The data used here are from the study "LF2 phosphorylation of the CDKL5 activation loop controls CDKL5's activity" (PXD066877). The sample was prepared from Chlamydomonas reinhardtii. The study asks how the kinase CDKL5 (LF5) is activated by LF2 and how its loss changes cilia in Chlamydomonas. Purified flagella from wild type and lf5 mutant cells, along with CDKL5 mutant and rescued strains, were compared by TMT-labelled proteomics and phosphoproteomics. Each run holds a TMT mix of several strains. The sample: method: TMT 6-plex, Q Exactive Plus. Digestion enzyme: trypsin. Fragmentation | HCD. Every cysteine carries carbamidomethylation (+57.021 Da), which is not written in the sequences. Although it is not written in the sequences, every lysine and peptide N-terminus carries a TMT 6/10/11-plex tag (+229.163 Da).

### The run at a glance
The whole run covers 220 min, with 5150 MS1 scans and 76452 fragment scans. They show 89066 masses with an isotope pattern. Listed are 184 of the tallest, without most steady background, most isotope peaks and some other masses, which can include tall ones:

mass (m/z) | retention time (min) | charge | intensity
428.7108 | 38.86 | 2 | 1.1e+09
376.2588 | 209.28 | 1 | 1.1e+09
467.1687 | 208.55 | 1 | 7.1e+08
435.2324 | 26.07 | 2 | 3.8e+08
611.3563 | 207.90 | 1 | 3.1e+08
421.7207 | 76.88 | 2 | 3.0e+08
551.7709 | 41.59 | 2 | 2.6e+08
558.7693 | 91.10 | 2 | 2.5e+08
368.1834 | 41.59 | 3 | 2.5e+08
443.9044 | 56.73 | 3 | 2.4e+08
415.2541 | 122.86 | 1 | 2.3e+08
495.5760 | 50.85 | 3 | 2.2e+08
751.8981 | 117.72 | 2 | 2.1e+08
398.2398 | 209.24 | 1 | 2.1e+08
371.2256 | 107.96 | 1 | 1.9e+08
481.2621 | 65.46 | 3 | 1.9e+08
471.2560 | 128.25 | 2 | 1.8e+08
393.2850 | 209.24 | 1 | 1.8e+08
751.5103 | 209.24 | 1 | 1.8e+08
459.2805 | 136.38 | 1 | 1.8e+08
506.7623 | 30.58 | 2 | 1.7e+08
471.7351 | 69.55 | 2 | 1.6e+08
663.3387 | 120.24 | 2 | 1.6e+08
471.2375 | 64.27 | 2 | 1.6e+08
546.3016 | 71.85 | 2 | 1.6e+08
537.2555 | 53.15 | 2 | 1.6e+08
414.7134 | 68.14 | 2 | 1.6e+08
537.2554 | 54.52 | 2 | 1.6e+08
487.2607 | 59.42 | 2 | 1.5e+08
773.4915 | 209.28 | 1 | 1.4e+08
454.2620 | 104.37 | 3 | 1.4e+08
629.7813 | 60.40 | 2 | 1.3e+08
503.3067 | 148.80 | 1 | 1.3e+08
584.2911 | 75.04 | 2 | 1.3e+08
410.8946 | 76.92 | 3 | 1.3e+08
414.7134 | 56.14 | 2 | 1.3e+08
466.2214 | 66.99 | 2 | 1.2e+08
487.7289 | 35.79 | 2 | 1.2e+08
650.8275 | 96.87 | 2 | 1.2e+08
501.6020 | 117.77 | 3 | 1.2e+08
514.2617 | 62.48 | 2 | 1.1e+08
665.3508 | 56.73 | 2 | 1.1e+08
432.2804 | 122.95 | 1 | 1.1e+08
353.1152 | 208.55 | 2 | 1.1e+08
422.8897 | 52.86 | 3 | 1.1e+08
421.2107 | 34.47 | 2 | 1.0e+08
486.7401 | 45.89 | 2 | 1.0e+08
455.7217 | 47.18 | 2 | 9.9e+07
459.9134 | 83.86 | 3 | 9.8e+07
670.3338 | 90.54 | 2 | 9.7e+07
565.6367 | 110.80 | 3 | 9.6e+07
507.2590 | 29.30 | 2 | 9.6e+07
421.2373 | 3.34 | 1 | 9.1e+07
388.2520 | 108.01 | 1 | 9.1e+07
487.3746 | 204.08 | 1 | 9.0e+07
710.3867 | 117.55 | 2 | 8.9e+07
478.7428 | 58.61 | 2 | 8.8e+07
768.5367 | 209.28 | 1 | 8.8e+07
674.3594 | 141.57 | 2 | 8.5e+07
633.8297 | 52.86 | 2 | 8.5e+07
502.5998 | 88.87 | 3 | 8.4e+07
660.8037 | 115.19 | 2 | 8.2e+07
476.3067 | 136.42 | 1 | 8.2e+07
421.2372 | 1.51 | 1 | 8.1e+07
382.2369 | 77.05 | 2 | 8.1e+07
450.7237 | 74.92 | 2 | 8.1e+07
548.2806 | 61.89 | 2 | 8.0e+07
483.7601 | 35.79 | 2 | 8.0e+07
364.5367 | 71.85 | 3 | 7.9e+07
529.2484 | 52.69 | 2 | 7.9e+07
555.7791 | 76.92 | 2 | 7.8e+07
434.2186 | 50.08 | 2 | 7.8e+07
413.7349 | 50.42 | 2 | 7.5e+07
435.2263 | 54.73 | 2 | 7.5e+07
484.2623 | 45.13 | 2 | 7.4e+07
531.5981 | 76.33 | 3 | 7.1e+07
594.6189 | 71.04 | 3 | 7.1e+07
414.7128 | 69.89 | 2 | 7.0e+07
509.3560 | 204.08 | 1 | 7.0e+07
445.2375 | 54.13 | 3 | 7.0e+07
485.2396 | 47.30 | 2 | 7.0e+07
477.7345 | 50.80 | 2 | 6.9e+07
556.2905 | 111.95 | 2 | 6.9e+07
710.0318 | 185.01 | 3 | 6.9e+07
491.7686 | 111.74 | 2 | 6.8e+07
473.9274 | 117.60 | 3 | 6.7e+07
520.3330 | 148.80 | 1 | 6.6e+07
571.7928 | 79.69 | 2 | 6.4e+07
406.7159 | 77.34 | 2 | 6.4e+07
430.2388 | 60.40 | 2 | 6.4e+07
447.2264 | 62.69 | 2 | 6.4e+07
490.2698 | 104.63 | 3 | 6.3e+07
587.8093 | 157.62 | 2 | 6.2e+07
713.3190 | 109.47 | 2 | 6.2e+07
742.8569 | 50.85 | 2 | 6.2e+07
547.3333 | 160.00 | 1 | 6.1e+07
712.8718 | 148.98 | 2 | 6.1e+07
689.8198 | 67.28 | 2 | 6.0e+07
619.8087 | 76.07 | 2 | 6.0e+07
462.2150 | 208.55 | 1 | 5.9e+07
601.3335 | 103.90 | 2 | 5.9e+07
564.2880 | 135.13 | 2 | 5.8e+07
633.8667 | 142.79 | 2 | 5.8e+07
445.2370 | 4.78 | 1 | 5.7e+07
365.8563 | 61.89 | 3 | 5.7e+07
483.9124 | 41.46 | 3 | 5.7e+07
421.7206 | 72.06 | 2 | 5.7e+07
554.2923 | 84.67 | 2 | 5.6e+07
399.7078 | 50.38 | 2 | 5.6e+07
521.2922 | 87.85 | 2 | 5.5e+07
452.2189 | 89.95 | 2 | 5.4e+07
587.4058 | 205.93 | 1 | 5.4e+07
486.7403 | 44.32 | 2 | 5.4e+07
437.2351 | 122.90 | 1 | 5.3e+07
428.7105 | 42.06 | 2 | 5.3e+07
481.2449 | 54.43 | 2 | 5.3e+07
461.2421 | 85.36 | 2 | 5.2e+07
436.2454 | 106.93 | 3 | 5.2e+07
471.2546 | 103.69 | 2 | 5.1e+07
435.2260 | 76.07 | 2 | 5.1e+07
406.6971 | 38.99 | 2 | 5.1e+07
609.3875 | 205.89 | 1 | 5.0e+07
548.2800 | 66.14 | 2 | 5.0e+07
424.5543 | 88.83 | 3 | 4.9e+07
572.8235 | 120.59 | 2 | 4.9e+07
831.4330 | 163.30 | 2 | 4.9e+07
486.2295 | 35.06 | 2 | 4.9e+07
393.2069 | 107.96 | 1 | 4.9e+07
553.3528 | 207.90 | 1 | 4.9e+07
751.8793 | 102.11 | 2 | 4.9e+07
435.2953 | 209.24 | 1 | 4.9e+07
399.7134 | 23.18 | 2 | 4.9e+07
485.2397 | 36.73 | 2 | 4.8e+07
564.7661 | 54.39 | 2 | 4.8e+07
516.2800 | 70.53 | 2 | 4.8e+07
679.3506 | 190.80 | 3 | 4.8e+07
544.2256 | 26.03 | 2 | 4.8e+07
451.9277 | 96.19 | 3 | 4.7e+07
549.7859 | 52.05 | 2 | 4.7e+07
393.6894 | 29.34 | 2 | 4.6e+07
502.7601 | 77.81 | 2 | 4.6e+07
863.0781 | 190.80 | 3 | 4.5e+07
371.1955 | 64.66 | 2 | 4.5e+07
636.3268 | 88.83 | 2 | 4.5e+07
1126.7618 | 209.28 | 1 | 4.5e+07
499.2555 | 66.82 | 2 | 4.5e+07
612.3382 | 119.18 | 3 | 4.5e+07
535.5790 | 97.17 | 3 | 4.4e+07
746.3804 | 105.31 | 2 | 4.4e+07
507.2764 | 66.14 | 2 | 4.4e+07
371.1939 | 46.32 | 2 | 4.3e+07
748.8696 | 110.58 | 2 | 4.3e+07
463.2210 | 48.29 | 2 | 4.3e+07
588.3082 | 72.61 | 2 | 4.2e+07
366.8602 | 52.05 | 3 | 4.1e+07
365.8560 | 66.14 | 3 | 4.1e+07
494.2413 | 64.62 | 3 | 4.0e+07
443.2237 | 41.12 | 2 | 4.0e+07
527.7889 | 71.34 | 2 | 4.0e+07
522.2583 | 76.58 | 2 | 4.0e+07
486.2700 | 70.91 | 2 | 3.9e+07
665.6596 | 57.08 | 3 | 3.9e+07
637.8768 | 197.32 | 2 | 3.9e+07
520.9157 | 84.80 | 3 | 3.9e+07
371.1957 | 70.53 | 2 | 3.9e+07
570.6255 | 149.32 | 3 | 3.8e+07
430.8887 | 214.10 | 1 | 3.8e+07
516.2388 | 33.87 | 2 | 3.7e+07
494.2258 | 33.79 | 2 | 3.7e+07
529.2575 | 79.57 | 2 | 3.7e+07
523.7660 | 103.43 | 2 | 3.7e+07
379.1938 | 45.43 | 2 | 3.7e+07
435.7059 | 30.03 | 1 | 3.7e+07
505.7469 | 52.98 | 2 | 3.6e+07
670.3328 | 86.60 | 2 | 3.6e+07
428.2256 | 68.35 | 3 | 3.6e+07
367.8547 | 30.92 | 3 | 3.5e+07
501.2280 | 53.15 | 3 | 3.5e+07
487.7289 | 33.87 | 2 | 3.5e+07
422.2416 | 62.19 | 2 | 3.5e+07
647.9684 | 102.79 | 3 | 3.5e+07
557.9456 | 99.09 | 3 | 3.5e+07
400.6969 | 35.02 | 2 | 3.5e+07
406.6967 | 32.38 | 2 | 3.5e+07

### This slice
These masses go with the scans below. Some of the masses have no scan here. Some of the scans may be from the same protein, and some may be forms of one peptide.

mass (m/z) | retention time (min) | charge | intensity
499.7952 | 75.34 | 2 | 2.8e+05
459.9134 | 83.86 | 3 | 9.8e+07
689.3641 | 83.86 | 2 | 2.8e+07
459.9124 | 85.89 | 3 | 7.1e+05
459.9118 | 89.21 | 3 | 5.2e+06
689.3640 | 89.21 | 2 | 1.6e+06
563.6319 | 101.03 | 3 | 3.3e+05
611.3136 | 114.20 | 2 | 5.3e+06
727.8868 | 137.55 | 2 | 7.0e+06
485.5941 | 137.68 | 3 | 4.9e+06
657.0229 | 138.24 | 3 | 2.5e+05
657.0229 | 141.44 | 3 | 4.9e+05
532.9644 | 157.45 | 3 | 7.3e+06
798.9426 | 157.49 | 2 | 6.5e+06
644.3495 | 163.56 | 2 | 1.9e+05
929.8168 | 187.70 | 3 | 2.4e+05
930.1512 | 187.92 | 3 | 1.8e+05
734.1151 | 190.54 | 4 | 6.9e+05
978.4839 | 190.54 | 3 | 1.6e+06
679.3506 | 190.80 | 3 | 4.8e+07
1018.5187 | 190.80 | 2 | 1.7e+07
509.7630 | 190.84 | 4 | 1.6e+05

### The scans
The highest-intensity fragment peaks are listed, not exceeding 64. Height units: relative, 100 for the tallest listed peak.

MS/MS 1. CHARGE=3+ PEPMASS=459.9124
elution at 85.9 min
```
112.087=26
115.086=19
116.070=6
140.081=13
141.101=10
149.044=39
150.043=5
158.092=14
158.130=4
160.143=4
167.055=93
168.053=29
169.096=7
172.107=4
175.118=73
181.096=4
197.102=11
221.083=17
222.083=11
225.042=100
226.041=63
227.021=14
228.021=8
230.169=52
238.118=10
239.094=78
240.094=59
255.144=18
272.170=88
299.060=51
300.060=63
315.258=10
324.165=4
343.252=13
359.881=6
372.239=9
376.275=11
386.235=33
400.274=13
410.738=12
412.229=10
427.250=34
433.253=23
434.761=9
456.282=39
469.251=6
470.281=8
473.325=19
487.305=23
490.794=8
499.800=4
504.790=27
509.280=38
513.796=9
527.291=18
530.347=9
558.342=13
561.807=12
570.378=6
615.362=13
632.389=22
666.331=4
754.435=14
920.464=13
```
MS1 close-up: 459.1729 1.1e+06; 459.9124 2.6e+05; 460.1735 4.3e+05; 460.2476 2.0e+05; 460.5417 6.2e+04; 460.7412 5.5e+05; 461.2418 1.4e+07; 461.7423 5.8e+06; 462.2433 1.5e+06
Best hit: IGSAGRPAS(+79.97)PR
Confidence: 0.99
Protein: Calcium-transporting ATPase (CHLRE_02g145100v5, A0A2K3E3U6)
Peak annotations: 112.087 immonium R-NH3, 158.092 y1-NH3, 175.118 y1, 230.169 whole tag, 255.144 y2-NH3, 272.170 y2, 315.258 a1, 343.252 b1, 386.235 b6++, 400.274 b2, 412.229 y4-H3PO4, 427.250 parent-H3PO4+++, 434.761 b7++, 469.251 y10-H3PO4++, 470.281 b8++, 487.305 b3, 504.790 b9-H3PO4++, 509.280 y5-H3PO4, 530.347 a4, 558.342 b4, 615.362 b5, 754.435 b6-NH3

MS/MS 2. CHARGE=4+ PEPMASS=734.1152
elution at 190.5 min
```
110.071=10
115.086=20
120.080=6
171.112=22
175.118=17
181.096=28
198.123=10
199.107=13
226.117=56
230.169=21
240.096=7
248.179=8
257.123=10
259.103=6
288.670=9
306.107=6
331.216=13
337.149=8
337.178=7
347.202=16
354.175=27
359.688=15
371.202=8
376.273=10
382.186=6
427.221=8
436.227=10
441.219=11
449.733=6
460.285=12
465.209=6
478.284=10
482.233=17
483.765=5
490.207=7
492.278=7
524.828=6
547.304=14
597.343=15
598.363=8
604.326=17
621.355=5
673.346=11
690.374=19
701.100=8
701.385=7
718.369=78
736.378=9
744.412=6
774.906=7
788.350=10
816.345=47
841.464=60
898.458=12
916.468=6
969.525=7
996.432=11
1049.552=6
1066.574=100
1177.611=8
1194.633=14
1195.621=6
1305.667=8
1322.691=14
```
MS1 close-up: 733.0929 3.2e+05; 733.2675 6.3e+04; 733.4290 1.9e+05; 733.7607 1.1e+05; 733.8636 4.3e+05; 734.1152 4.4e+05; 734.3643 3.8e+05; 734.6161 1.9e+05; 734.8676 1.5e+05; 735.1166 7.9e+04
Best hit: TFS(+79.97)GNPTISGNPQQQPQPFHITAR at M+1
Confidence: 0.98
Protein: Calcium-transporting ATPase (CHLRE_02g145100v5, A0A2K3E3U6)
Peak annotations: 110.071 immonium H, 120.080 immonium F, 171.112 internal PT-CO, 175.118 y1, 181.096 internal PT-H2O, 198.123 internal PQ-CO, 199.107 internal PT, 226.117 internal PQ, 230.169 whole tag, 257.123 internal QQ, 259.103 internal SGN, 331.216 b1, 347.202 y3, 354.175 internal PQQ, 382.186 internal PFH, 460.285 y4, 478.284 b2, 482.233 internal PQQQ, 547.304 b3-H3PO4, 597.343 y5, 604.326 b4-H3PO4, 718.369 b5-H3PO4, 744.412 y6, 788.350 a5, 816.345 b5, 841.464 y7, 916.468 b7-H3PO4, 969.525 y8, 996.432 b7-H2O, 1049.552 y9-NH3, 1066.574 y9, 1177.611 y10-NH3, 1194.633 y10, 1305.667 y11-NH3, 1322.691 y11

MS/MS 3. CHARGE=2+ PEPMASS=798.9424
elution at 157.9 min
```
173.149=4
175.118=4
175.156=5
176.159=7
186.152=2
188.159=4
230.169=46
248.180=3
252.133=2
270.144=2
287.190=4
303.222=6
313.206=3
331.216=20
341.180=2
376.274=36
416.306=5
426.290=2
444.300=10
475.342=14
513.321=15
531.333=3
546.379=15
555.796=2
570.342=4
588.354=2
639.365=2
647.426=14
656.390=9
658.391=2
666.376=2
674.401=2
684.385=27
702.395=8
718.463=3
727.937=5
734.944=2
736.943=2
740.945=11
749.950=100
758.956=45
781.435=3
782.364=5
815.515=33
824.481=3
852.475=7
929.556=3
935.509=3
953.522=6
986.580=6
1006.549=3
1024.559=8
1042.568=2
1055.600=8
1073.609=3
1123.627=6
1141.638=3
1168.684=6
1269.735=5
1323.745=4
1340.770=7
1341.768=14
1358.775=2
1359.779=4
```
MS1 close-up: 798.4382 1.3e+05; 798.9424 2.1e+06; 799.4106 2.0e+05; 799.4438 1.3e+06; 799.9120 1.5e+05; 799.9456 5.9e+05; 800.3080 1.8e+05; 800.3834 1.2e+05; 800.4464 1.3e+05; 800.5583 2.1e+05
Best hit: TLS(+79.97)GNPATAVK
Confidence: 0.99
Protein: Calcium-transporting ATPase (CHLRE_02g145100v5, A0A2K3E3U6)
Peak annotations: 230.169 whole tag, 252.133 internal PAT-H2O, 270.144 internal PAT, 303.222 a1, 331.216 b1, 341.180 internal PATA, 376.274 y1, 416.306 a2, 426.290 b2-H2O, 444.300 b2, 475.342 y2, 513.321 b3-H3PO4, 546.379 y3, 570.342 b4-H3PO4, 647.426 y4, 684.385 b5-H3PO4, 718.463 y5, 749.950 parent-H3PO4++, 781.435 b6-H3PO4, 782.364 b5, 815.515 y6, 852.475 b7-H3PO4, 929.556 y7, 953.522 b8-H3PO4, 986.580 y8, 1024.559 b9-H3PO4, 1055.600 y9-H3PO4, 1123.627 b10-H3PO4, 1168.684 y10-H3PO4

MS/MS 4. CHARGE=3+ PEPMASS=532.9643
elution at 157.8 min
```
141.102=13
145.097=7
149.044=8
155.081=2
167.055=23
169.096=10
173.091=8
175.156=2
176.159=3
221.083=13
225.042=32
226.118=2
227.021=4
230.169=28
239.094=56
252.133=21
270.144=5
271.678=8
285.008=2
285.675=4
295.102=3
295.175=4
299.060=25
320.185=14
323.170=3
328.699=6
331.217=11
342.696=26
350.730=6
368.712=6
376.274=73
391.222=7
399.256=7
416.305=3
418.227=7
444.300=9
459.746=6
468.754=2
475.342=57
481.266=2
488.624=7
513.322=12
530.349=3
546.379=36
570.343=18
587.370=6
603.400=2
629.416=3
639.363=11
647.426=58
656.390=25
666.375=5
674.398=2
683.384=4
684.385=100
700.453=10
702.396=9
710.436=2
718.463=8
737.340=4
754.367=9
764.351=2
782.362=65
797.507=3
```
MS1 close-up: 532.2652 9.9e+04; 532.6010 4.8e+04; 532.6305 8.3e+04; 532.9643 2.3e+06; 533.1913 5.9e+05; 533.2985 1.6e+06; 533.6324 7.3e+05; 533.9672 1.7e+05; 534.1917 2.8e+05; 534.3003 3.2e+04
The same neutral mass as scan 3, in a different charge state and at about the same time. The peaks in common include scan 3's b1, b2, b5, y1, y2, y3, y4 and y5.
Best hit: TLS(+79.97)GNPATAVK
Confidence: 0.99
Protein: Calcium-transporting ATPase (CHLRE_02g145100v5, A0A2K3E3U6)
Peak annotations: 141.102 internal PA-CO, 145.097 internal AT-CO, 155.081 internal AT-H2O, 169.096 internal PA, 173.091 internal AT, 230.169 whole tag, 252.133 internal PAT-H2O, 270.144 internal PAT, 331.217 b1, 350.730 y5-H2O++, 376.274 y1, 399.256 y6-H2O++, 416.305 a2, 444.300 b2, 475.342 y2, 513.322 b3-H3PO4, 546.379 y3, 570.343 b4-H3PO4, 629.416 y4-H2O, 647.426 y4, 684.385 b5-H3PO4, 700.453 y5-H2O, 718.463 y5, 754.367 a5, 764.351 b5-H2O, 782.362 b5, 797.507 y6-H2O

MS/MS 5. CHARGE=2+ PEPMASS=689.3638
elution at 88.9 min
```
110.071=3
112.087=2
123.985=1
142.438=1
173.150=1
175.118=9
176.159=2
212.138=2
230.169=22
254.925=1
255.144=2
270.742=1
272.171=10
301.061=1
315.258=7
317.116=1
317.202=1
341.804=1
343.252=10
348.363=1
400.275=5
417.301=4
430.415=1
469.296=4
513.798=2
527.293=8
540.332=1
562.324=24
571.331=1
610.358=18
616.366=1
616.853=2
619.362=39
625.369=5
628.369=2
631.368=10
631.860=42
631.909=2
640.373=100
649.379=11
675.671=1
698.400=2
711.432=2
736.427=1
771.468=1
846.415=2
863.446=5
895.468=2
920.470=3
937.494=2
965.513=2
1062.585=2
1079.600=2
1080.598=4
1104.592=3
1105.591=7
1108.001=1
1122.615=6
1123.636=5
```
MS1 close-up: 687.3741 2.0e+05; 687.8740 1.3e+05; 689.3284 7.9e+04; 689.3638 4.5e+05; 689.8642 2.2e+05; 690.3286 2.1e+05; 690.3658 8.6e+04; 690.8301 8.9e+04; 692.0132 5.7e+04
The same neutral mass as scan 1, at another charge, but 3 min later. A modification may sit on another residue here, which would move the fragments between the two sites. Recurring here: that scan's b1, b2, y1 and y2.
Best hit: IGS(+79.97)AGRPASPR
Confidence: 0.95
Protein: Calcium-transporting ATPase (CHLRE_02g145100v5, A0A2K3E3U6)
Peak annotations: 112.087 immonium R-NH3, 175.118 y1, 230.169 whole tag, 255.144 y2-NH3, 272.171 y2, 315.258 a1, 343.252 b1, 400.275 b2, 469.296 b3-H3PO4, 527.293 y5, 540.332 b4-H3PO4, 640.373 parent-H3PO4++, 937.494 y10-H3PO4

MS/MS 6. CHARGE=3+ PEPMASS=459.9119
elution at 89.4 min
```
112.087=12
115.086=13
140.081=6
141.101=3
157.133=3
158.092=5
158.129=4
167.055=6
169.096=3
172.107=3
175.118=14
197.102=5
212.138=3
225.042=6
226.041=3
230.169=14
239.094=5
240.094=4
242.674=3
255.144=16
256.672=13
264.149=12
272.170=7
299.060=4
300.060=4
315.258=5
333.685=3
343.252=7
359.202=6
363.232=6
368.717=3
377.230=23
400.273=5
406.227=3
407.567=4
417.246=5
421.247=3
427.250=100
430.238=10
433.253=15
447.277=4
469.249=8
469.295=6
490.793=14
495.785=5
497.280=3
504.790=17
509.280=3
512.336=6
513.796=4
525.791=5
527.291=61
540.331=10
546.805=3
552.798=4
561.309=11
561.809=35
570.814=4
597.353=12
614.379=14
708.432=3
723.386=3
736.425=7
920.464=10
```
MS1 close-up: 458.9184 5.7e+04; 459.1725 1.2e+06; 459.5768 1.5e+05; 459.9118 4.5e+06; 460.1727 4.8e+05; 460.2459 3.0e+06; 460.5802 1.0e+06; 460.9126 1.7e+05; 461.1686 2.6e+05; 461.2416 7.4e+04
The same neutral mass as scan 5, in a different charge state and at about the same time. The peaks in common include scan 5's b1, b2, y1, y2 and y5.
Best hit: IGS(+79.97)AGRPASPR
Confidence: 0.99
Protein: Calcium-transporting ATPase (CHLRE_02g145100v5, A0A2K3E3U6)
Peak annotations: 112.087 immonium R-NH3, 141.101 internal PA-CO, 158.092 y1-NH3, 169.096 internal PA, 175.118 y1, 230.169 whole tag, 255.144 y2-NH3, 264.149 y5++, 272.170 y2, 315.258 a1, 333.685 y6-NH3++, 343.252 b1, 359.202 y3, 377.230 b6-H3PO4++, 400.273 b2, 406.227 y8++, 427.250 parent-H3PO4+++, 430.238 y4, 469.249 y10-H3PO4++, 469.295 b3-H3PO4, 504.790 b9-H3PO4++, 509.280 y5-H2O, 527.291 y5, 540.331 b4-H3PO4, 597.353 b5-H3PO4, 723.386 y7-NH3

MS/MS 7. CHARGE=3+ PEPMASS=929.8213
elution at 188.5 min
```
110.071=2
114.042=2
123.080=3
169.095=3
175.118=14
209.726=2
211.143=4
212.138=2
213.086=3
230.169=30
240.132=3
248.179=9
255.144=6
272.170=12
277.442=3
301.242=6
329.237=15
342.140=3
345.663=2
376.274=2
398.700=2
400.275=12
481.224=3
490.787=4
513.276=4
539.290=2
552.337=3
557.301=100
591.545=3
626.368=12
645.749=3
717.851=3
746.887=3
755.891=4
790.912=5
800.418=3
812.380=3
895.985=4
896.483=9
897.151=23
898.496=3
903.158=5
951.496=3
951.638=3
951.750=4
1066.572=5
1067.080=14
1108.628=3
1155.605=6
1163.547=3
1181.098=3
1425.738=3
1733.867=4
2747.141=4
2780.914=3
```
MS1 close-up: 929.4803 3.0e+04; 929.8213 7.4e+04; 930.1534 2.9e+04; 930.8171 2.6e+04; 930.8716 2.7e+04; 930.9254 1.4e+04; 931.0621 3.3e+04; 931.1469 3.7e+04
Best hit: VAPEPTRSAGSGS(+79.97)TAPLLIDPSTPR at M+1
Confidence: 0.30
Alternatives: VAPEPTRSAGS(+79.97)GSTAPLLIDPSTPR at M+1 (prob. 0.20); VAPEPTRS(+79.97)AGSGSTAPLLIDPSTPR at M+1 (prob. 0.20); VAPEPTRSAGSGST(+79.97)APLLIDPSTPR at M+1 (prob. 0.15)
Too few site-determining ions to place the modification firmly.
Protein: Calcium-transporting ATPase (CHLRE_02g145100v5, A0A2K3E3U6)
Peak annotations, assuming the first: 169.095 internal AP, 175.118 y1, 211.143 internal PL, 213.086 internal DP, 230.169 whole tag, 255.144 y2-NH3, 272.170 y2, 301.242 a1, 329.237 b1, 400.275 b2, 490.787 b7++, 513.276 internal PTRSA, 539.290 y5-H2O, 552.337 internal PLLID, 557.301 y5, 626.368 b4, 790.912 b15-H3PO4++, 895.985 b17-H3PO4++, 896.483 b17-H3PO4++ isotope, 898.496 y8, 1066.572 b20-H3PO4++, 1067.080 b20-H3PO4++ isotope, 1108.628 y10

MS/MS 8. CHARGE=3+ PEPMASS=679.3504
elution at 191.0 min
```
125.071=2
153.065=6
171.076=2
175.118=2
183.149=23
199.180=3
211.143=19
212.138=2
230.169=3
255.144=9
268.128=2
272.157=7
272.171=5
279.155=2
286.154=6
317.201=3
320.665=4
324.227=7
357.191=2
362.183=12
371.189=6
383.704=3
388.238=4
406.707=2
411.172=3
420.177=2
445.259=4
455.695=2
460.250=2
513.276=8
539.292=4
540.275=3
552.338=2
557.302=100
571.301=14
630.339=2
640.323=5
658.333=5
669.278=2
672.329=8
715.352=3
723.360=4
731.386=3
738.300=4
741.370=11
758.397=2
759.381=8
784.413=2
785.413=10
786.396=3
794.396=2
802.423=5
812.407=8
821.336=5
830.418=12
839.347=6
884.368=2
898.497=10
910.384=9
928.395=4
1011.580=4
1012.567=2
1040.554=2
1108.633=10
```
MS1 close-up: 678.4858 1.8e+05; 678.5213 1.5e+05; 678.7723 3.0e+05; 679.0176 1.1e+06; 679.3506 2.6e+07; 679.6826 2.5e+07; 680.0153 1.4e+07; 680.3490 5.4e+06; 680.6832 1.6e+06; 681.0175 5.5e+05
Best hit: SAGS(+79.97)GSTAPLLIDPSTPR
Confidence: 0.99
Protein: Calcium-transporting ATPase (CHLRE_02g145100v5, A0A2K3E3U6)
Peak annotations: 175.118 y1, 183.149 internal PL-CO, 211.143 internal PL, 230.169 whole tag, 255.144 y2-NH3, 272.171 y2, 279.155 y5++, 317.201 b1, 324.227 internal PLL, 388.238 b2, 445.259 b3, 460.250 y4, 539.292 y5-H2O, 540.275 y5-NH3, 552.338 internal PLLID, 557.302 y5, 571.301 b5-H3PO4, 658.333 b6-H3PO4, 669.278 b5, 672.329 y6, 738.300 b6-H2O, 759.381 b7-H3PO4, 785.413 y7, 830.418 b8-H3PO4, 839.347 b7-H2O, 898.497 y8, 910.384 b8-H2O, 928.395 b8, 1011.580 y9, 1040.554 b10-H3PO4, 1108.633 y10

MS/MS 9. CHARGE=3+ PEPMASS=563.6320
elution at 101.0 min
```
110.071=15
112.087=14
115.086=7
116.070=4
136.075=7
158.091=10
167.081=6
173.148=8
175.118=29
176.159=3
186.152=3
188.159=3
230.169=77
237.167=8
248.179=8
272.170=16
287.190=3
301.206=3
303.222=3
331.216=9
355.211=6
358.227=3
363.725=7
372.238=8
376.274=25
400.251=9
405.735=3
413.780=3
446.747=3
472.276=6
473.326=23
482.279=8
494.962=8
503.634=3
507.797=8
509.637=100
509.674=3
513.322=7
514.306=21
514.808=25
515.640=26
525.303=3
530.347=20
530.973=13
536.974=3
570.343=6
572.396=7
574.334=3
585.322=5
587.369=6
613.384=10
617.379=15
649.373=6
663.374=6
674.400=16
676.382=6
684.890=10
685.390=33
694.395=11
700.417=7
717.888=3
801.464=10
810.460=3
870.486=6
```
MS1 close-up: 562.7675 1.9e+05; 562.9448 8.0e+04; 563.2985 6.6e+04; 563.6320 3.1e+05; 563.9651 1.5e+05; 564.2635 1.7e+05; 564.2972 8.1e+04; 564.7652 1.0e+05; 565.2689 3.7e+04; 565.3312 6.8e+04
Best hit: TLS(+79.97)GRTM(+15.99)SGPK
Confidence: 0.95
Protein: Calcium-transporting ATPase (CHLRE_02g145100v5, A0A2K3E3U6)
Peak annotations: 112.087 immonium R-NH3, 230.169 whole tag, 237.167 y2++, 303.222 a1, 331.216 b1, 363.725 b5-H3PO4++, 376.274 y1, 473.326 y2, 513.322 b3-H3PO4, 530.347 y3, 530.973 parent-H3PO4+++, 570.343 b4-H3PO4, 617.379 y4, 700.417 y5-CH4SO, 801.464 y6-CH4SO

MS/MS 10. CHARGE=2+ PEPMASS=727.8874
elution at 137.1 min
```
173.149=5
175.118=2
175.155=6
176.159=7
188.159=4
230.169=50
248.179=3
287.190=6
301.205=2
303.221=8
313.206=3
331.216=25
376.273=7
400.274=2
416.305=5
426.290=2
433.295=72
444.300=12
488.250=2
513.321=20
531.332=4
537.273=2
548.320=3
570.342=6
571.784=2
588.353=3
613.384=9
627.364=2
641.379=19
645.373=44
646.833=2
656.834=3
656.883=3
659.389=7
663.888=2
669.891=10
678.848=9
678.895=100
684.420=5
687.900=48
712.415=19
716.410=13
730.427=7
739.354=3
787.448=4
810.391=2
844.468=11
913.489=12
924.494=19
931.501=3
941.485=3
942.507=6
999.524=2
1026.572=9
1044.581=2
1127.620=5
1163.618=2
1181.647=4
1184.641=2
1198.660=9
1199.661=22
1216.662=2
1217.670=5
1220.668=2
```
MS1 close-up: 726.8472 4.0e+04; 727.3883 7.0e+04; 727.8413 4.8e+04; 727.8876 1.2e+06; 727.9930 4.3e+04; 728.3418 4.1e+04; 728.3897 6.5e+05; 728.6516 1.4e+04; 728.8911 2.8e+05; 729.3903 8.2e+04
Best hit: TLS(+79.97)GAAPDGK
Confidence: 0.99
Protein: Calcium-transporting ATPase (CHLRE_02g145100v5, A0A2K3E3U6)
Peak annotations: 230.169 whole tag, 303.221 a1, 331.216 b1, 376.273 y1, 416.305 a2, 426.290 b2-H2O, 433.295 y2, 444.300 b2, 513.321 b3-H3PO4, 548.320 y3, 570.342 b4-H3PO4, 627.364 y4-H2O, 641.379 b5-H3PO4, 645.373 y4, 678.895 parent-H3PO4++, 712.415 b6-H3PO4, 716.410 y5, 739.354 b5, 787.448 y6, 810.391 b6, 844.468 y7, 913.489 y8-H3PO4, 924.494 b8-H3PO4, 1026.572 y9-H3PO4

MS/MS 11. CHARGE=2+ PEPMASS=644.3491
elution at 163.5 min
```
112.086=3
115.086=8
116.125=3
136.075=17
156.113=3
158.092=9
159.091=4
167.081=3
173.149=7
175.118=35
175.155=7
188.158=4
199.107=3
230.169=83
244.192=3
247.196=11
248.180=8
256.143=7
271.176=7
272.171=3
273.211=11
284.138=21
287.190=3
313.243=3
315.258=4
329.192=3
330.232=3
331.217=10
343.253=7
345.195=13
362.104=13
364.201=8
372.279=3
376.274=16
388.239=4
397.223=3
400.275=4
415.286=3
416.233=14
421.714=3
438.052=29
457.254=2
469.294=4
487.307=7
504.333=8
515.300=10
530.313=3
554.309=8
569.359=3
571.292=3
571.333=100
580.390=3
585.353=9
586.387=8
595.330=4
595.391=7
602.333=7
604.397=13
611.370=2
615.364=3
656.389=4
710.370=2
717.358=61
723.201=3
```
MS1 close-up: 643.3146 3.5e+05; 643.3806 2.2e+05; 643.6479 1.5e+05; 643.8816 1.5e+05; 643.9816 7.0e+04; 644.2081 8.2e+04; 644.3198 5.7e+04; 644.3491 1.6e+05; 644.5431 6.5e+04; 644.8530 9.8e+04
Best hit: DAVSDPWIR
Confidence: 0.98
Protein: Calcium-transporting ATPase (CHLRE_02g145100v5, A0A2K3E3U6)
Peak annotations: 112.086 immonium R-NH3, 158.092 y1-NH3, 159.091 immonium W, 175.118 y1, 230.169 whole tag, 256.143 internal PW-CO, 271.176 y2-NH3, 284.138 internal PW, 345.195 b1, 388.239 a2, 397.223 internal PWI, 416.233 b2, 457.254 y3-NH3, 487.307 a3, 515.300 b3, 554.309 y4-NH3, 571.333 y4, 602.333 b4, 717.358 b5

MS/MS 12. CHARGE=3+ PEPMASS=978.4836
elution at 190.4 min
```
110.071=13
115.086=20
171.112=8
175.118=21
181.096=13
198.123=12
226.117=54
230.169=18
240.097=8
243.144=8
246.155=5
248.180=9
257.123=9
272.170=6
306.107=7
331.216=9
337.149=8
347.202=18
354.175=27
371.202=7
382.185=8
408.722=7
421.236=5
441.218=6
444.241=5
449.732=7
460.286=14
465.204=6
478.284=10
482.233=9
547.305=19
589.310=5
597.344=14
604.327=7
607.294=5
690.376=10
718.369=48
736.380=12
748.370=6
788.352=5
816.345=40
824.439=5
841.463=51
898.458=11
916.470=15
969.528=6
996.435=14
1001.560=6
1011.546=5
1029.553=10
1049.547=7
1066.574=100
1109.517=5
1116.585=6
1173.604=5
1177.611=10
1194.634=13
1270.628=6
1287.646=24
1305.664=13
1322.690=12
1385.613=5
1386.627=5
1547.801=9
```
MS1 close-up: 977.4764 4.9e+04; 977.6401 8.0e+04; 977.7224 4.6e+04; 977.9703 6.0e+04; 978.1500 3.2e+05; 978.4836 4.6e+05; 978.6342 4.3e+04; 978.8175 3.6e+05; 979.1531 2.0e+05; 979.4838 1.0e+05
Best hit: TFS(+79.97)GNPTISGNPQQQPQPFHITAR at M+1
Confidence: 0.99
Protein: Calcium-transporting ATPase (CHLRE_02g145100v5, A0A2K3E3U6)
Peak annotations: 110.071 immonium H, 175.118 y1, 198.123 internal PQ-CO, 226.117 internal PQ, 230.169 whole tag, 246.155 y2, 257.123 internal QQ, 331.216 b1, 347.202 y3, 354.175 internal PQQ, 382.185 internal PFH, 421.236 y7++, 460.286 y4, 478.284 b2, 482.233 internal PQQQ, 547.305 b3-H3PO4, 589.310 y10-NH3++, 597.344 y5, 604.327 b4-H3PO4, 607.294 internal PQPFH, 718.369 b5-H3PO4, 788.352 a5, 816.345 b5, 824.439 y7-NH3, 841.463 y7, 916.470 b7-H3PO4, 969.528 y8, 996.435 b7-H2O, 1029.553 b8-H3PO4, 1049.547 y9-NH3, 1066.574 y9, 1109.517 b8-H2O, 1116.585 b9-H3PO4, 1173.604 b10-H3PO4, 1177.611 y10-NH3, 1194.634 y10, 1287.646 b11-H3PO4, 1305.664 y11-NH3, 1322.690 y11, 1385.613 b11, 1386.627 b11 isotope, 1547.801 y13

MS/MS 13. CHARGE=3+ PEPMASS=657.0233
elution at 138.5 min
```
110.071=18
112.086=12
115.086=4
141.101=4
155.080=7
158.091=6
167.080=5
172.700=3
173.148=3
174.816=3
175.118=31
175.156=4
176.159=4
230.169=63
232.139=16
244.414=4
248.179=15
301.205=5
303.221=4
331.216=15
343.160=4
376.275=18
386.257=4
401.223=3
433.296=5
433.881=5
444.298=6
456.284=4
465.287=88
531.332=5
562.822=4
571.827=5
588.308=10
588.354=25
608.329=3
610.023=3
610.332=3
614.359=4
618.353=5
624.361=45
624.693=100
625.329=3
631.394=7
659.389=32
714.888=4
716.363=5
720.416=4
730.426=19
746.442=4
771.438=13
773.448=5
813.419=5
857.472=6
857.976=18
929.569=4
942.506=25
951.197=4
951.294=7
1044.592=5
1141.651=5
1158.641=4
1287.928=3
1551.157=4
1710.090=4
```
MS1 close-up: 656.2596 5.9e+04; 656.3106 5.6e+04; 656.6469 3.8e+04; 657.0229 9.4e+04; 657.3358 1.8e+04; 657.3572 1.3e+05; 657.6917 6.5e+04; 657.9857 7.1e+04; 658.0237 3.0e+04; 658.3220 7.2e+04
Best hit: TLSGAAPDGKT(+79.97)LSGR
Confidence: 0.70
Alternatives: TLSGAAPDGKTLS(+79.97)GR (prob. 0.30)
Too few site-determining ions to place the modification firmly.
Protein: Calcium-transporting ATPase (CHLRE_02g145100v5, A0A2K3E3U6)
Peak annotations, assuming the first: 112.086 immonium R-NH3, 158.091 y1-NH3, 175.118 y1, 230.169 whole tag, 232.139 y2, 303.221 a1, 331.216 b1, 444.298 b2, 465.287 y7-H3PO4++, 531.332 b3, 588.354 b4, 624.361 parent-H3PO4+++, 624.693 parent-H3PO4+++ isotope, 631.394 a5, 659.389 b5, 720.416 b11-H3PO4++, 730.426 b6, 929.569 y7-H3PO4, 942.506 b8, 1044.592 y8-H3PO4, 1141.651 y9-H3PO4

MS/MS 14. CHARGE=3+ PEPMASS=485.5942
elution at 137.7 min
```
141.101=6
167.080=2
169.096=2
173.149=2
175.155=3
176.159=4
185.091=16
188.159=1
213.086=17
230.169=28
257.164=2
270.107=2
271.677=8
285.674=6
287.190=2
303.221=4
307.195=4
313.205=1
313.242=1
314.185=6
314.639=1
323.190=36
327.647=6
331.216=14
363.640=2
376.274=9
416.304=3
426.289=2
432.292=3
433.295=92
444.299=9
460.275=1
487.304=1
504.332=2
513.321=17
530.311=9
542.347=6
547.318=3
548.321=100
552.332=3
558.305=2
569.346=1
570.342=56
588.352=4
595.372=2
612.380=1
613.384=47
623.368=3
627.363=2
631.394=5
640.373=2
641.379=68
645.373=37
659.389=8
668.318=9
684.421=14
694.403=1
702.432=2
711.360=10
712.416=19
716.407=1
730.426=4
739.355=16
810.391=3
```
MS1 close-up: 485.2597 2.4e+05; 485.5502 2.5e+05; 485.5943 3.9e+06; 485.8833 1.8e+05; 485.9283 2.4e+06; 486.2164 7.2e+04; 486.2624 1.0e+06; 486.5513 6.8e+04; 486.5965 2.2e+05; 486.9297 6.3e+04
Same neutral mass as scan 10, at another charge. Shared peaks include that scan's b2, b5, b6, y1, y2, y3, y4 and y5.
Best hit: TLS(+79.97)GAAPDGK
Confidence: 0.99
Protein: Calcium-transporting ATPase (CHLRE_02g145100v5, A0A2K3E3U6)
Peak annotations: 141.101 internal AP-CO, 169.096 internal AP, 185.091 internal PD-CO, 213.086 internal PD, 230.169 whole tag, 270.107 internal PDG, 303.221 a1, 314.185 y4-H2O++, 323.190 y4++, 331.216 b1, 376.274 y1, 416.304 a2, 426.289 b2-H2O, 433.295 y2, 444.299 b2, 513.321 b3-H3PO4, 530.311 y3-H2O, 548.321 y3, 570.342 b4-H3PO4, 627.363 y4-H2O, 641.379 b5-H3PO4, 645.373 y4, 668.318 b4, 711.360 a5, 712.416 b6-H3PO4, 716.407 y5, 739.355 b5, 810.391 b6

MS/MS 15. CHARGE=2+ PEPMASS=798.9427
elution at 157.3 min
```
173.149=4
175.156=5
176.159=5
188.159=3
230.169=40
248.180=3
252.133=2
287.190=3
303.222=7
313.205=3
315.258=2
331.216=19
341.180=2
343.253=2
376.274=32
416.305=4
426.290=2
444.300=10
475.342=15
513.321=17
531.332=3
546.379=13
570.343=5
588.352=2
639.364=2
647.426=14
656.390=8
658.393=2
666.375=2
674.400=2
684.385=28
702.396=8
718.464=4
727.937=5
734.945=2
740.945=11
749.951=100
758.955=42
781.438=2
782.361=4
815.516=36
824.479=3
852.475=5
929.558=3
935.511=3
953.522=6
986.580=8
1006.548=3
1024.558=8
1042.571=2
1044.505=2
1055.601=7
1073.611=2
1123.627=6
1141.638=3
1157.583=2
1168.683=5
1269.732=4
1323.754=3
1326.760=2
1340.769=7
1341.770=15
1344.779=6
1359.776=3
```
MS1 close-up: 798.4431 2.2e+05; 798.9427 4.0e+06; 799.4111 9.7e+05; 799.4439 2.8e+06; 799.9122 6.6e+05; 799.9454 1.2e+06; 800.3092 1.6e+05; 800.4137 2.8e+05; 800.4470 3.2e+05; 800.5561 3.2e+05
Same neutral mass as scan 4, in a different charge state. Shared peaks include that scan's b1, b2, b5, y1, y2, y3, y4 and y5.
Best hit: TLS(+79.97)GNPATAVK
Confidence: 0.99
Protein: Calcium-transporting ATPase (CHLRE_02g145100v5, A0A2K3E3U6)
Peak annotations: 230.169 whole tag, 303.222 a1, 331.216 b1, 341.180 internal PATA, 376.274 y1, 416.305 a2, 426.290 b2-H2O, 444.300 b2, 475.342 y2, 513.321 b3-H3PO4, 546.379 y3, 570.343 b4-H3PO4, 647.426 y4, 684.385 b5-H3PO4, 718.464 y5, 749.951 parent-H3PO4++, 781.438 b6-H3PO4, 782.361 b5, 815.516 y6, 852.475 b7-H3PO4, 929.558 y7, 953.522 b8-H3PO4, 986.580 y8, 1024.558 b9-H3PO4, 1055.601 y9-H3PO4, 1123.627 b10-H3PO4, 1168.683 y10-H3PO4

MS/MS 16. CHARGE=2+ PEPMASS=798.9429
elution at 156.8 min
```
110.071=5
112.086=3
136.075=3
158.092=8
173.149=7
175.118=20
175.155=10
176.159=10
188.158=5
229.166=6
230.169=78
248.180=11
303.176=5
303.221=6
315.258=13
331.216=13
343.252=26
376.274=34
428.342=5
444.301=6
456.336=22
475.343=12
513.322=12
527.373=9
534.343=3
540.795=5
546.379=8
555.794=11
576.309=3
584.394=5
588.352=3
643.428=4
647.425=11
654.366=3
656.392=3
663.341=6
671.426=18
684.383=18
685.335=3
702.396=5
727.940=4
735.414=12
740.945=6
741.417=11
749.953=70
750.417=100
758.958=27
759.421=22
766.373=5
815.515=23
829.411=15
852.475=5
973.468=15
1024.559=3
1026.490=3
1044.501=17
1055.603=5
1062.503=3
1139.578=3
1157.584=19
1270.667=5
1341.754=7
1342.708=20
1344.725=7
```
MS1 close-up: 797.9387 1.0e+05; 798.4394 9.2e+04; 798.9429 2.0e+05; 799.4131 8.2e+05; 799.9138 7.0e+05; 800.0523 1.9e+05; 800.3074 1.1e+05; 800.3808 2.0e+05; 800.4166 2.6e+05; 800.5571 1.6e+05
The same neutral mass as scan 4, at another charge. Shared peaks include scan 4's b1, b2, y1, y2, y3 and y4.
Best hit: TLS(+79.97)GNPATAVK
Confidence: 0.99
Protein: Calcium-transporting ATPase (CHLRE_02g145100v5, A0A2K3E3U6)
Peak annotations: 230.169 whole tag, 303.221 a1, 331.216 b1, 376.274 y1, 444.301 b2, 475.343 y2, 513.322 b3-H3PO4, 546.379 y3, 647.425 y4, 684.383 b5-H3PO4, 749.953 parent-H3PO4++, 815.515 y6, 852.475 b7-H3PO4, 1024.559 b9-H3PO4, 1055.603 y9-H3PO4

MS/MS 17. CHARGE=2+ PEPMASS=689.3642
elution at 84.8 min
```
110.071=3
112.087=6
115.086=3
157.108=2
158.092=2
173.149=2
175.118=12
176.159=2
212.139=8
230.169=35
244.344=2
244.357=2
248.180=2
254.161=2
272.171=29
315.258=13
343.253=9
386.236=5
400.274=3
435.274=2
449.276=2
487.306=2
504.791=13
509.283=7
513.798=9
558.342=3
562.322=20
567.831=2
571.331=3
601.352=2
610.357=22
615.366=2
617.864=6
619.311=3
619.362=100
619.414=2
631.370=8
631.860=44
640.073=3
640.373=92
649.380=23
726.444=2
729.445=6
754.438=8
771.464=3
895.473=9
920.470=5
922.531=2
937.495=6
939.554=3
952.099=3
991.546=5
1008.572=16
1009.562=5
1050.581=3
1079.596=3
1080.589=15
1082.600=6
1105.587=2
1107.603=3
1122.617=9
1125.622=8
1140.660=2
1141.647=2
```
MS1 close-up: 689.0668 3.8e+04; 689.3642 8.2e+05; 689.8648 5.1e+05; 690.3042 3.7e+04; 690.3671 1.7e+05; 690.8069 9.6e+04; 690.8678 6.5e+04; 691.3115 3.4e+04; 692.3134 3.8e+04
Same neutral mass as scan 6, in a different charge state, but 5 min earlier. A modification may sit on another residue here, which would move the fragments between the two sites. Recurring here: scan 6's b1, b2, y1 and y2.
Best hit: IGSAGRPAS(+79.97)PR
Confidence: 0.99
Protein: Calcium-transporting ATPase (CHLRE_02g145100v5, A0A2K3E3U6)
Peak annotations: 112.087 immonium R-NH3, 157.108 y1-H2O, 158.092 y1-NH3, 175.118 y1, 230.169 whole tag, 254.161 y2-H2O, 272.171 y2, 315.258 a1, 343.253 b1, 386.236 b6++, 400.274 b2, 487.306 b3, 504.791 b9-H3PO4++, 509.283 y5-H3PO4, 558.342 b4, 615.366 b5, 640.373 parent-H3PO4++, 754.438 b6-NH3, 771.464 b6, 922.531 b8-NH3, 937.495 y10-H3PO4, 939.554 b8, 1008.572 b9-H3PO4

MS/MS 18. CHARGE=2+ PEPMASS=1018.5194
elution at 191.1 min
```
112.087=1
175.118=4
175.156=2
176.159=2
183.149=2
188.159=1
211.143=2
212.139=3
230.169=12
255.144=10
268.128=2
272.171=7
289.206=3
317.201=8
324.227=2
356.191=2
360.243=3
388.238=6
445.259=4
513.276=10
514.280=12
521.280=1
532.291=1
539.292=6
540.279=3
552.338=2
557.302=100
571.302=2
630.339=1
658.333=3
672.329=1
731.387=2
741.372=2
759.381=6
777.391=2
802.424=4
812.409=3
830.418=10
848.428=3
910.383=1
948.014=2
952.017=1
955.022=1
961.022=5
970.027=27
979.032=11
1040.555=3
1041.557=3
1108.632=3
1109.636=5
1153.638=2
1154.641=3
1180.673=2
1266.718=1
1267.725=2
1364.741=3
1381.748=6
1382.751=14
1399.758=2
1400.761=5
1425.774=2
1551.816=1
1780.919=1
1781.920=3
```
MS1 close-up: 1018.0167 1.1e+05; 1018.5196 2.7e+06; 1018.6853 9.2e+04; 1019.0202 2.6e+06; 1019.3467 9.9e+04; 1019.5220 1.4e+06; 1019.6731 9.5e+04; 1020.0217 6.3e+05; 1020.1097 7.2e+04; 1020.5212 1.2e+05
Same neutral mass as scan 8, at another charge and at about the same time. A modification may sit on another residue here, which would move the fragments between the two sites. The peaks in common include that scan's b1, b2, b3, y1, y2, y5, y6 and y10.
Best hit: SAGSGS(+79.97)TAPLLIDPSTPR
Confidence: 0.70
Alternatives: SAGSGST(+79.97)APLLIDPSTPR (prob. 0.15); SAGS(+79.97)GSTAPLLIDPSTPR (prob. 0.10)
Too few site-determining ions to place the modification firmly.
Protein: Calcium-transporting ATPase (CHLRE_02g145100v5, A0A2K3E3U6)
Peak annotations, assuming the first: 112.087 immonium R-NH3, 175.118 y1, 183.149 internal PL-CO, 211.143 internal PL, 230.169 whole tag, 255.144 y2-NH3, 272.171 y2, 289.206 a1, 317.201 b1, 324.227 internal PLL, 356.191 y3-NH3, 360.243 a2, 388.238 b2, 445.259 b3, 514.280 b4-H2O, 532.291 b4, 539.292 y5-H2O, 540.279 y5-NH3, 552.338 internal PLLID, 557.302 y5, 571.302 b5-H2O, 658.333 b6-H3PO4, 672.329 y6, 759.381 b7-H3PO4, 830.418 b8-H3PO4, 910.383 b8-H2O, 1040.555 b10-H3PO4, 1041.557 b10-H3PO4 isotope, 1108.632 y10, 1153.638 b11-H3PO4, 1154.641 b11-H3PO4 isotope, 1266.718 b12-H3PO4, 1267.725 b12-H3PO4 isotope, 1381.748 b13-H3PO4

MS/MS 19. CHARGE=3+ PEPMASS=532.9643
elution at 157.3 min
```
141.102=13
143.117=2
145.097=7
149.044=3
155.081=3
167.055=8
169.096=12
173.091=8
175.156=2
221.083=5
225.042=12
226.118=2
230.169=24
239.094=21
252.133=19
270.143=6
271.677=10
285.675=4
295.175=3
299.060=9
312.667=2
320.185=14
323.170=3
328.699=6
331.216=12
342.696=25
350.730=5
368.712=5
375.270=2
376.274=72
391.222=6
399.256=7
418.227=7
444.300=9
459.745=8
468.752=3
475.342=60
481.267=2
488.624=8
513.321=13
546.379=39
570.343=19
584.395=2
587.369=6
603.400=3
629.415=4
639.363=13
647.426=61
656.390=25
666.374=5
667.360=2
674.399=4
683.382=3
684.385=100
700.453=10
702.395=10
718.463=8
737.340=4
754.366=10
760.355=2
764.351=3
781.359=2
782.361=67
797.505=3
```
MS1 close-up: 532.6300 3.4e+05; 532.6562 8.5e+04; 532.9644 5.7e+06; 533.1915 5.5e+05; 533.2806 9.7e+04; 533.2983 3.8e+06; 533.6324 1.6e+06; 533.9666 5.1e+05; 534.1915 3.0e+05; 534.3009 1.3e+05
Same precursor as scan 4. Recurring here: that scan's b1, b2, b5, y1, y2, y3, y4 and y5.
Best hit: TLS(+79.97)GNPATAVK
Confidence: 0.99
Protein: Calcium-transporting ATPase (CHLRE_02g145100v5, A0A2K3E3U6)
Peak annotations: 141.102 internal PA-CO, 145.097 internal AT-CO, 155.081 internal AT-H2O, 169.096 internal PA, 173.091 internal AT, 230.169 whole tag, 252.133 internal PAT-H2O, 270.143 internal PAT, 331.216 b1, 350.730 y5-H2O++, 376.274 y1, 399.256 y6-H2O++, 444.300 b2, 475.342 y2, 513.321 b3-H3PO4, 546.379 y3, 570.343 b4-H3PO4, 629.415 y4-H2O, 647.426 y4, 684.385 b5-H3PO4, 700.453 y5-H2O, 718.463 y5, 754.366 a5, 764.351 b5-H2O, 782.361 b5, 797.505 y6-H2O

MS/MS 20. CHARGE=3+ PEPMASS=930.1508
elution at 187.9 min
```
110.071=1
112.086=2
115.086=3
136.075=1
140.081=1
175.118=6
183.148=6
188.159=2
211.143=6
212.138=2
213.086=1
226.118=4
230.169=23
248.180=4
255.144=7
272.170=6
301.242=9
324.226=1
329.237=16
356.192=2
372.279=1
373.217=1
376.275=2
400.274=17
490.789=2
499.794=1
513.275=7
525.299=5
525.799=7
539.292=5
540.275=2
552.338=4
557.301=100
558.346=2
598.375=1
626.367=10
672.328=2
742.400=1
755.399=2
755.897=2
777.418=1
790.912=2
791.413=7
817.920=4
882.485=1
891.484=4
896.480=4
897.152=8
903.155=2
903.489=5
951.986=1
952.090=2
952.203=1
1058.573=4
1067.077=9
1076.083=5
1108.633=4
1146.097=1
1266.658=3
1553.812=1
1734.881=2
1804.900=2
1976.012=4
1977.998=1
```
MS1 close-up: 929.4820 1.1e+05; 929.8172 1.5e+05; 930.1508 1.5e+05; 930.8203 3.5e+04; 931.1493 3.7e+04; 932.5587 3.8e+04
Best hit: VAPEPTRS(+79.97)AGSGSTAPLLIDPSTPR at M+2
Confidence: 0.65
Alternatives: VAPEPTRSAGSGS(+79.97)TAPLLIDPSTPR at M+2 (prob. 0.10); VAPEPTRSAGSGST(+79.97)APLLIDPSTPR at M+2 (prob. 0.10); VAPEPTRSAGS(+79.97)GSTAPLLIDPSTPR at M+2 (prob. 0.10)
Too few site-determining ions to place the modification firmly.
Protein: Calcium-transporting ATPase (CHLRE_02g145100v5, A0A2K3E3U6)
Peak annotations, assuming the first: 112.086 immonium R-NH3, 175.118 y1, 183.148 internal PL-CO, 211.143 internal PL, 213.086 internal DP, 230.169 whole tag, 255.144 y2-NH3, 272.170 y2, 301.242 a1, 324.226 internal PLL, 329.237 b1, 356.192 y3-NH3, 372.279 a2, 373.217 y3, 400.274 b2, 490.789 b7++, 525.299 b8-H3PO4++, 525.799 b8-H3PO4++ isotope, 539.292 y5-H2O, 540.275 y5-NH3, 552.338 internal PLLID, 557.301 y5, 598.375 a4, 626.367 b4, 672.328 y6, 755.399 b14-H3PO4++, 755.897 b14-H3PO4++ isotope, 790.912 b15-H3PO4++, 791.413 b15-H3PO4++ isotope, 1108.633 y10

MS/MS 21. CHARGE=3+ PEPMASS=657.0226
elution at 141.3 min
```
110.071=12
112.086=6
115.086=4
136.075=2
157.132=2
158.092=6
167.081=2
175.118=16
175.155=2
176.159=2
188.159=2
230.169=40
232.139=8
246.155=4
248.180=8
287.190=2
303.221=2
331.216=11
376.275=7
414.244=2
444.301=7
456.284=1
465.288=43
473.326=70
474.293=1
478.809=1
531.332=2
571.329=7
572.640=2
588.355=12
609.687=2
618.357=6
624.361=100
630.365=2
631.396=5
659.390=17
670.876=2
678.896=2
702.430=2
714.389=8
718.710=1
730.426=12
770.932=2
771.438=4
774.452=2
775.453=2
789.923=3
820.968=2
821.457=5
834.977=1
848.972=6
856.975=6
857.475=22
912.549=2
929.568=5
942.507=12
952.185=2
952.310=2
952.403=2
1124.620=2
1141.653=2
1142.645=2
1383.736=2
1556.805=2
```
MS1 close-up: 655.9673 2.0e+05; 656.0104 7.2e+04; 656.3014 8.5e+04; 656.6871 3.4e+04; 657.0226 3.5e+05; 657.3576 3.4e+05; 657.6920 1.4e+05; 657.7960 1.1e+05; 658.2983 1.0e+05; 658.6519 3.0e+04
Best hit: TLSGAAPDGKTLS(+79.97)GR
Confidence: 0.60
Alternatives: TLSGAAPDGKT(+79.97)LSGR (prob. 0.35)
Too few site-determining ions to place the modification firmly.
Protein: Calcium-transporting ATPase (CHLRE_02g145100v5, A0A2K3E3U6)
Peak annotations, assuming the first: 112.086 immonium R-NH3, 158.092 y1-NH3, 175.118 y1, 230.169 whole tag, 232.139 y2, 303.221 a1, 331.216 b1, 414.244 y4-H3PO4, 444.301 b2, 465.288 y7-H3PO4++, 531.332 b3, 571.329 y9-H3PO4++, 588.355 b4, 624.361 parent-H3PO4+++, 631.396 a5, 659.390 b5, 670.876 y12-H3PO4++, 678.896 b10++, 702.430 a6, 714.389 y13-H3PO4++, 730.426 b6, 770.932 y14-H3PO4++, 929.568 y7-H3PO4, 942.507 b8, 1141.653 y9-H3PO4

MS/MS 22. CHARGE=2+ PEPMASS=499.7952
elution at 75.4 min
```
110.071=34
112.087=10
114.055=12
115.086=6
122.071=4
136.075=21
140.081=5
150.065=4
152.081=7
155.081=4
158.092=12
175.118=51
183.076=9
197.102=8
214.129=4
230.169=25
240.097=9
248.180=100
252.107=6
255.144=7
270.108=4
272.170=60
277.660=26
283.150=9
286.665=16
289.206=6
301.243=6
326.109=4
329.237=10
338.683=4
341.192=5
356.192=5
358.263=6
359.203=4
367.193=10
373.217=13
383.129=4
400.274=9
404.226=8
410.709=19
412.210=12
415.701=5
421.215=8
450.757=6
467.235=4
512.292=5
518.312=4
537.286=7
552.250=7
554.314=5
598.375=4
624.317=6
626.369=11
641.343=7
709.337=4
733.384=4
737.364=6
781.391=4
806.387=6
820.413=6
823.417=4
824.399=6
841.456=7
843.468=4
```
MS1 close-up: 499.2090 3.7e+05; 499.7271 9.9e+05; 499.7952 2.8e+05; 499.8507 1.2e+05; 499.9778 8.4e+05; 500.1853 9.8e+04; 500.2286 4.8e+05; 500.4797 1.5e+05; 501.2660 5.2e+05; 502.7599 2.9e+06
Best hit: VAPEPTR
Confidence: 0.85
Protein: Calcium-transporting ATPase (CHLRE_02g145100v5, A0A2K3E3U6)
Peak annotations: 112.087 immonium R-NH3, 158.092 y1-NH3, 175.118 y1, 230.169 whole tag, 301.243 a1, 329.237 b1, 356.192 y3-NH3, 373.217 y3, 400.274 b2, 598.375 a4, 626.369 b4

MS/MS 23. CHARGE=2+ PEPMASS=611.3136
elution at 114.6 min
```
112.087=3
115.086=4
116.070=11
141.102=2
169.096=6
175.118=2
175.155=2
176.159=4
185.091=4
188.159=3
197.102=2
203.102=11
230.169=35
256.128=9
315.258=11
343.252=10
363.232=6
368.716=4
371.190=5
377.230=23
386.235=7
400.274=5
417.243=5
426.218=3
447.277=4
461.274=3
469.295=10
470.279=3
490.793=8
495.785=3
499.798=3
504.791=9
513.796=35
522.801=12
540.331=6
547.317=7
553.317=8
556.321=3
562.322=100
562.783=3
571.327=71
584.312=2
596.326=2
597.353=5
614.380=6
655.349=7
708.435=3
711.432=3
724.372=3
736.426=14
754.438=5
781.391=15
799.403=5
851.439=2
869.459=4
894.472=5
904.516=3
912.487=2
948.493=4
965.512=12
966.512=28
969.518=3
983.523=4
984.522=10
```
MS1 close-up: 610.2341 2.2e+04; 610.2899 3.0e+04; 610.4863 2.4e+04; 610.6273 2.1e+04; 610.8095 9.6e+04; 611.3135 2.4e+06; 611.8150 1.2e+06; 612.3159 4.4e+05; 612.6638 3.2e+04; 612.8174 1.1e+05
Relative to scan 5, the neutral mass is about 156.10 Da lighter. Shared peaks include that scan's b1 and b2. Shifted by that mass: that scan's y2 to 116.070 (y1 here), y5 to 371.190 (y4 here).
Best hit: IGS(+79.97)AGRPASP
Confidence: 0.99
Protein: Calcium-transporting ATPase (CHLRE_02g145100v5, A0A2K3E3U6)
Peak annotations: 112.087 immonium R-NH3, 116.070 y1, 141.102 internal PA-CO, 169.096 internal PA, 185.091 y2-H2O, 203.102 y2, 230.169 whole tag, 256.128 y3-H2O, 315.258 a1, 343.252 b1, 371.190 y4, 377.230 b6-H3PO4++, 400.274 b2, 426.218 b6++, 461.274 b8-H3PO4++, 469.295 b3-H3PO4, 504.791 b9-H3PO4++, 540.331 b4-H3PO4, 562.322 parent-H3PO4++, 584.312 y6, 597.353 b5-H3PO4, 655.349 y7, 724.372 y8-H3PO4, 781.391 y9-H3PO4

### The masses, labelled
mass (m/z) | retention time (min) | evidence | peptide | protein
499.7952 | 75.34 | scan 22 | VAPEPTR | Calcium-transporting ATPase (A0A2K3E3U6)
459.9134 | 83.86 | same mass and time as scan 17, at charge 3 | IGSAGRPAS(+79.97)PR | Calcium-transporting ATPase (A0A2K3E3U6)
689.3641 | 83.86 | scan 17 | IGSAGRPAS(+79.97)PR | Calcium-transporting ATPase (A0A2K3E3U6)
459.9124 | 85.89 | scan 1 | IGSAGRPAS(+79.97)PR | Calcium-transporting ATPase (A0A2K3E3U6)
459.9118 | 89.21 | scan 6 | IGS(+79.97)AGRPASPR | Calcium-transporting ATPase (A0A2K3E3U6)
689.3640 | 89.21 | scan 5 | IGS(+79.97)AGRPASPR | Calcium-transporting ATPase (A0A2K3E3U6)
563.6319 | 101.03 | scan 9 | TLS(+79.97)GRTM(+15.99)SGPK | Calcium-transporting ATPase (A0A2K3E3U6)
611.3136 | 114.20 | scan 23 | IGS(+79.97)AGRPASP | Calcium-transporting ATPase (A0A2K3E3U6)
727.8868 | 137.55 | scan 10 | TLS(+79.97)GAAPDGK | Calcium-transporting ATPase (A0A2K3E3U6)
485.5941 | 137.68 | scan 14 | TLS(+79.97)GAAPDGK | Calcium-transporting ATPase (A0A2K3E3U6)
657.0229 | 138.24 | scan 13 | TLSGAAPDGKT(+79.97)LSGR (site uncertain) | Calcium-transporting ATPase (A0A2K3E3U6)
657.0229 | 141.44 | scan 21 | TLSGAAPDGKTLS(+79.97)GR (site uncertain) | Calcium-transporting ATPase (A0A2K3E3U6)
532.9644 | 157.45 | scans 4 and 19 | TLS(+79.97)GNPATAVK | Calcium-transporting ATPase (A0A2K3E3U6)
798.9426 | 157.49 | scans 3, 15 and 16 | TLS(+79.97)GNPATAVK | Calcium-transporting ATPase (A0A2K3E3U6)
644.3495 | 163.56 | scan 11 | DAVSDPWIR | Calcium-transporting ATPase (A0A2K3E3U6)
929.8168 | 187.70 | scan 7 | VAPEPTRSAGSGS(+79.97)TAPLLIDPSTPR at M+1 (site uncertain) | Calcium-transporting ATPase (A0A2K3E3U6)
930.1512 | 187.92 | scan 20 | VAPEPTRS(+79.97)AGSGSTAPLLIDPSTPR at M+2 (site uncertain) | Calcium-transporting ATPase (A0A2K3E3U6)
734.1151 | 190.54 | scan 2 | TFS(+79.97)GNPTISGNPQQQPQPFHITAR at M+1 | Calcium-transporting ATPase (A0A2K3E3U6)
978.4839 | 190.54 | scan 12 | TFS(+79.97)GNPTISGNPQQQPQPFHITAR at M+1 | Calcium-transporting ATPase (A0A2K3E3U6)
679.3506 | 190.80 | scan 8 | SAGS(+79.97)GSTAPLLIDPSTPR | Calcium-transporting ATPase (A0A2K3E3U6)
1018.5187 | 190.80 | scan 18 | SAGSGS(+79.97)TAPLLIDPSTPR (site uncertain) | Calcium-transporting ATPase (A0A2K3E3U6)
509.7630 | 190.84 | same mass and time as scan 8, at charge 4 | SAGS(+79.97)GSTAPLLIDPSTPR | Calcium-transporting ATPase (A0A2K3E3U6)

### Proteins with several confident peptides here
- Scans 1, 2, 3, 4, 5, 6, 7, 8, 9, 10, 11, 12, 13, 14, 15, 16, 17, 18, 19, 20, 21, 22 and 23: 11 peptides of Calcium-transporting ATPase (CHLRE_02g145100v5, A0A2K3E3U6). These scans cover residues 225-233, 1085-1151 and 1158-1182 of its 1184 residues.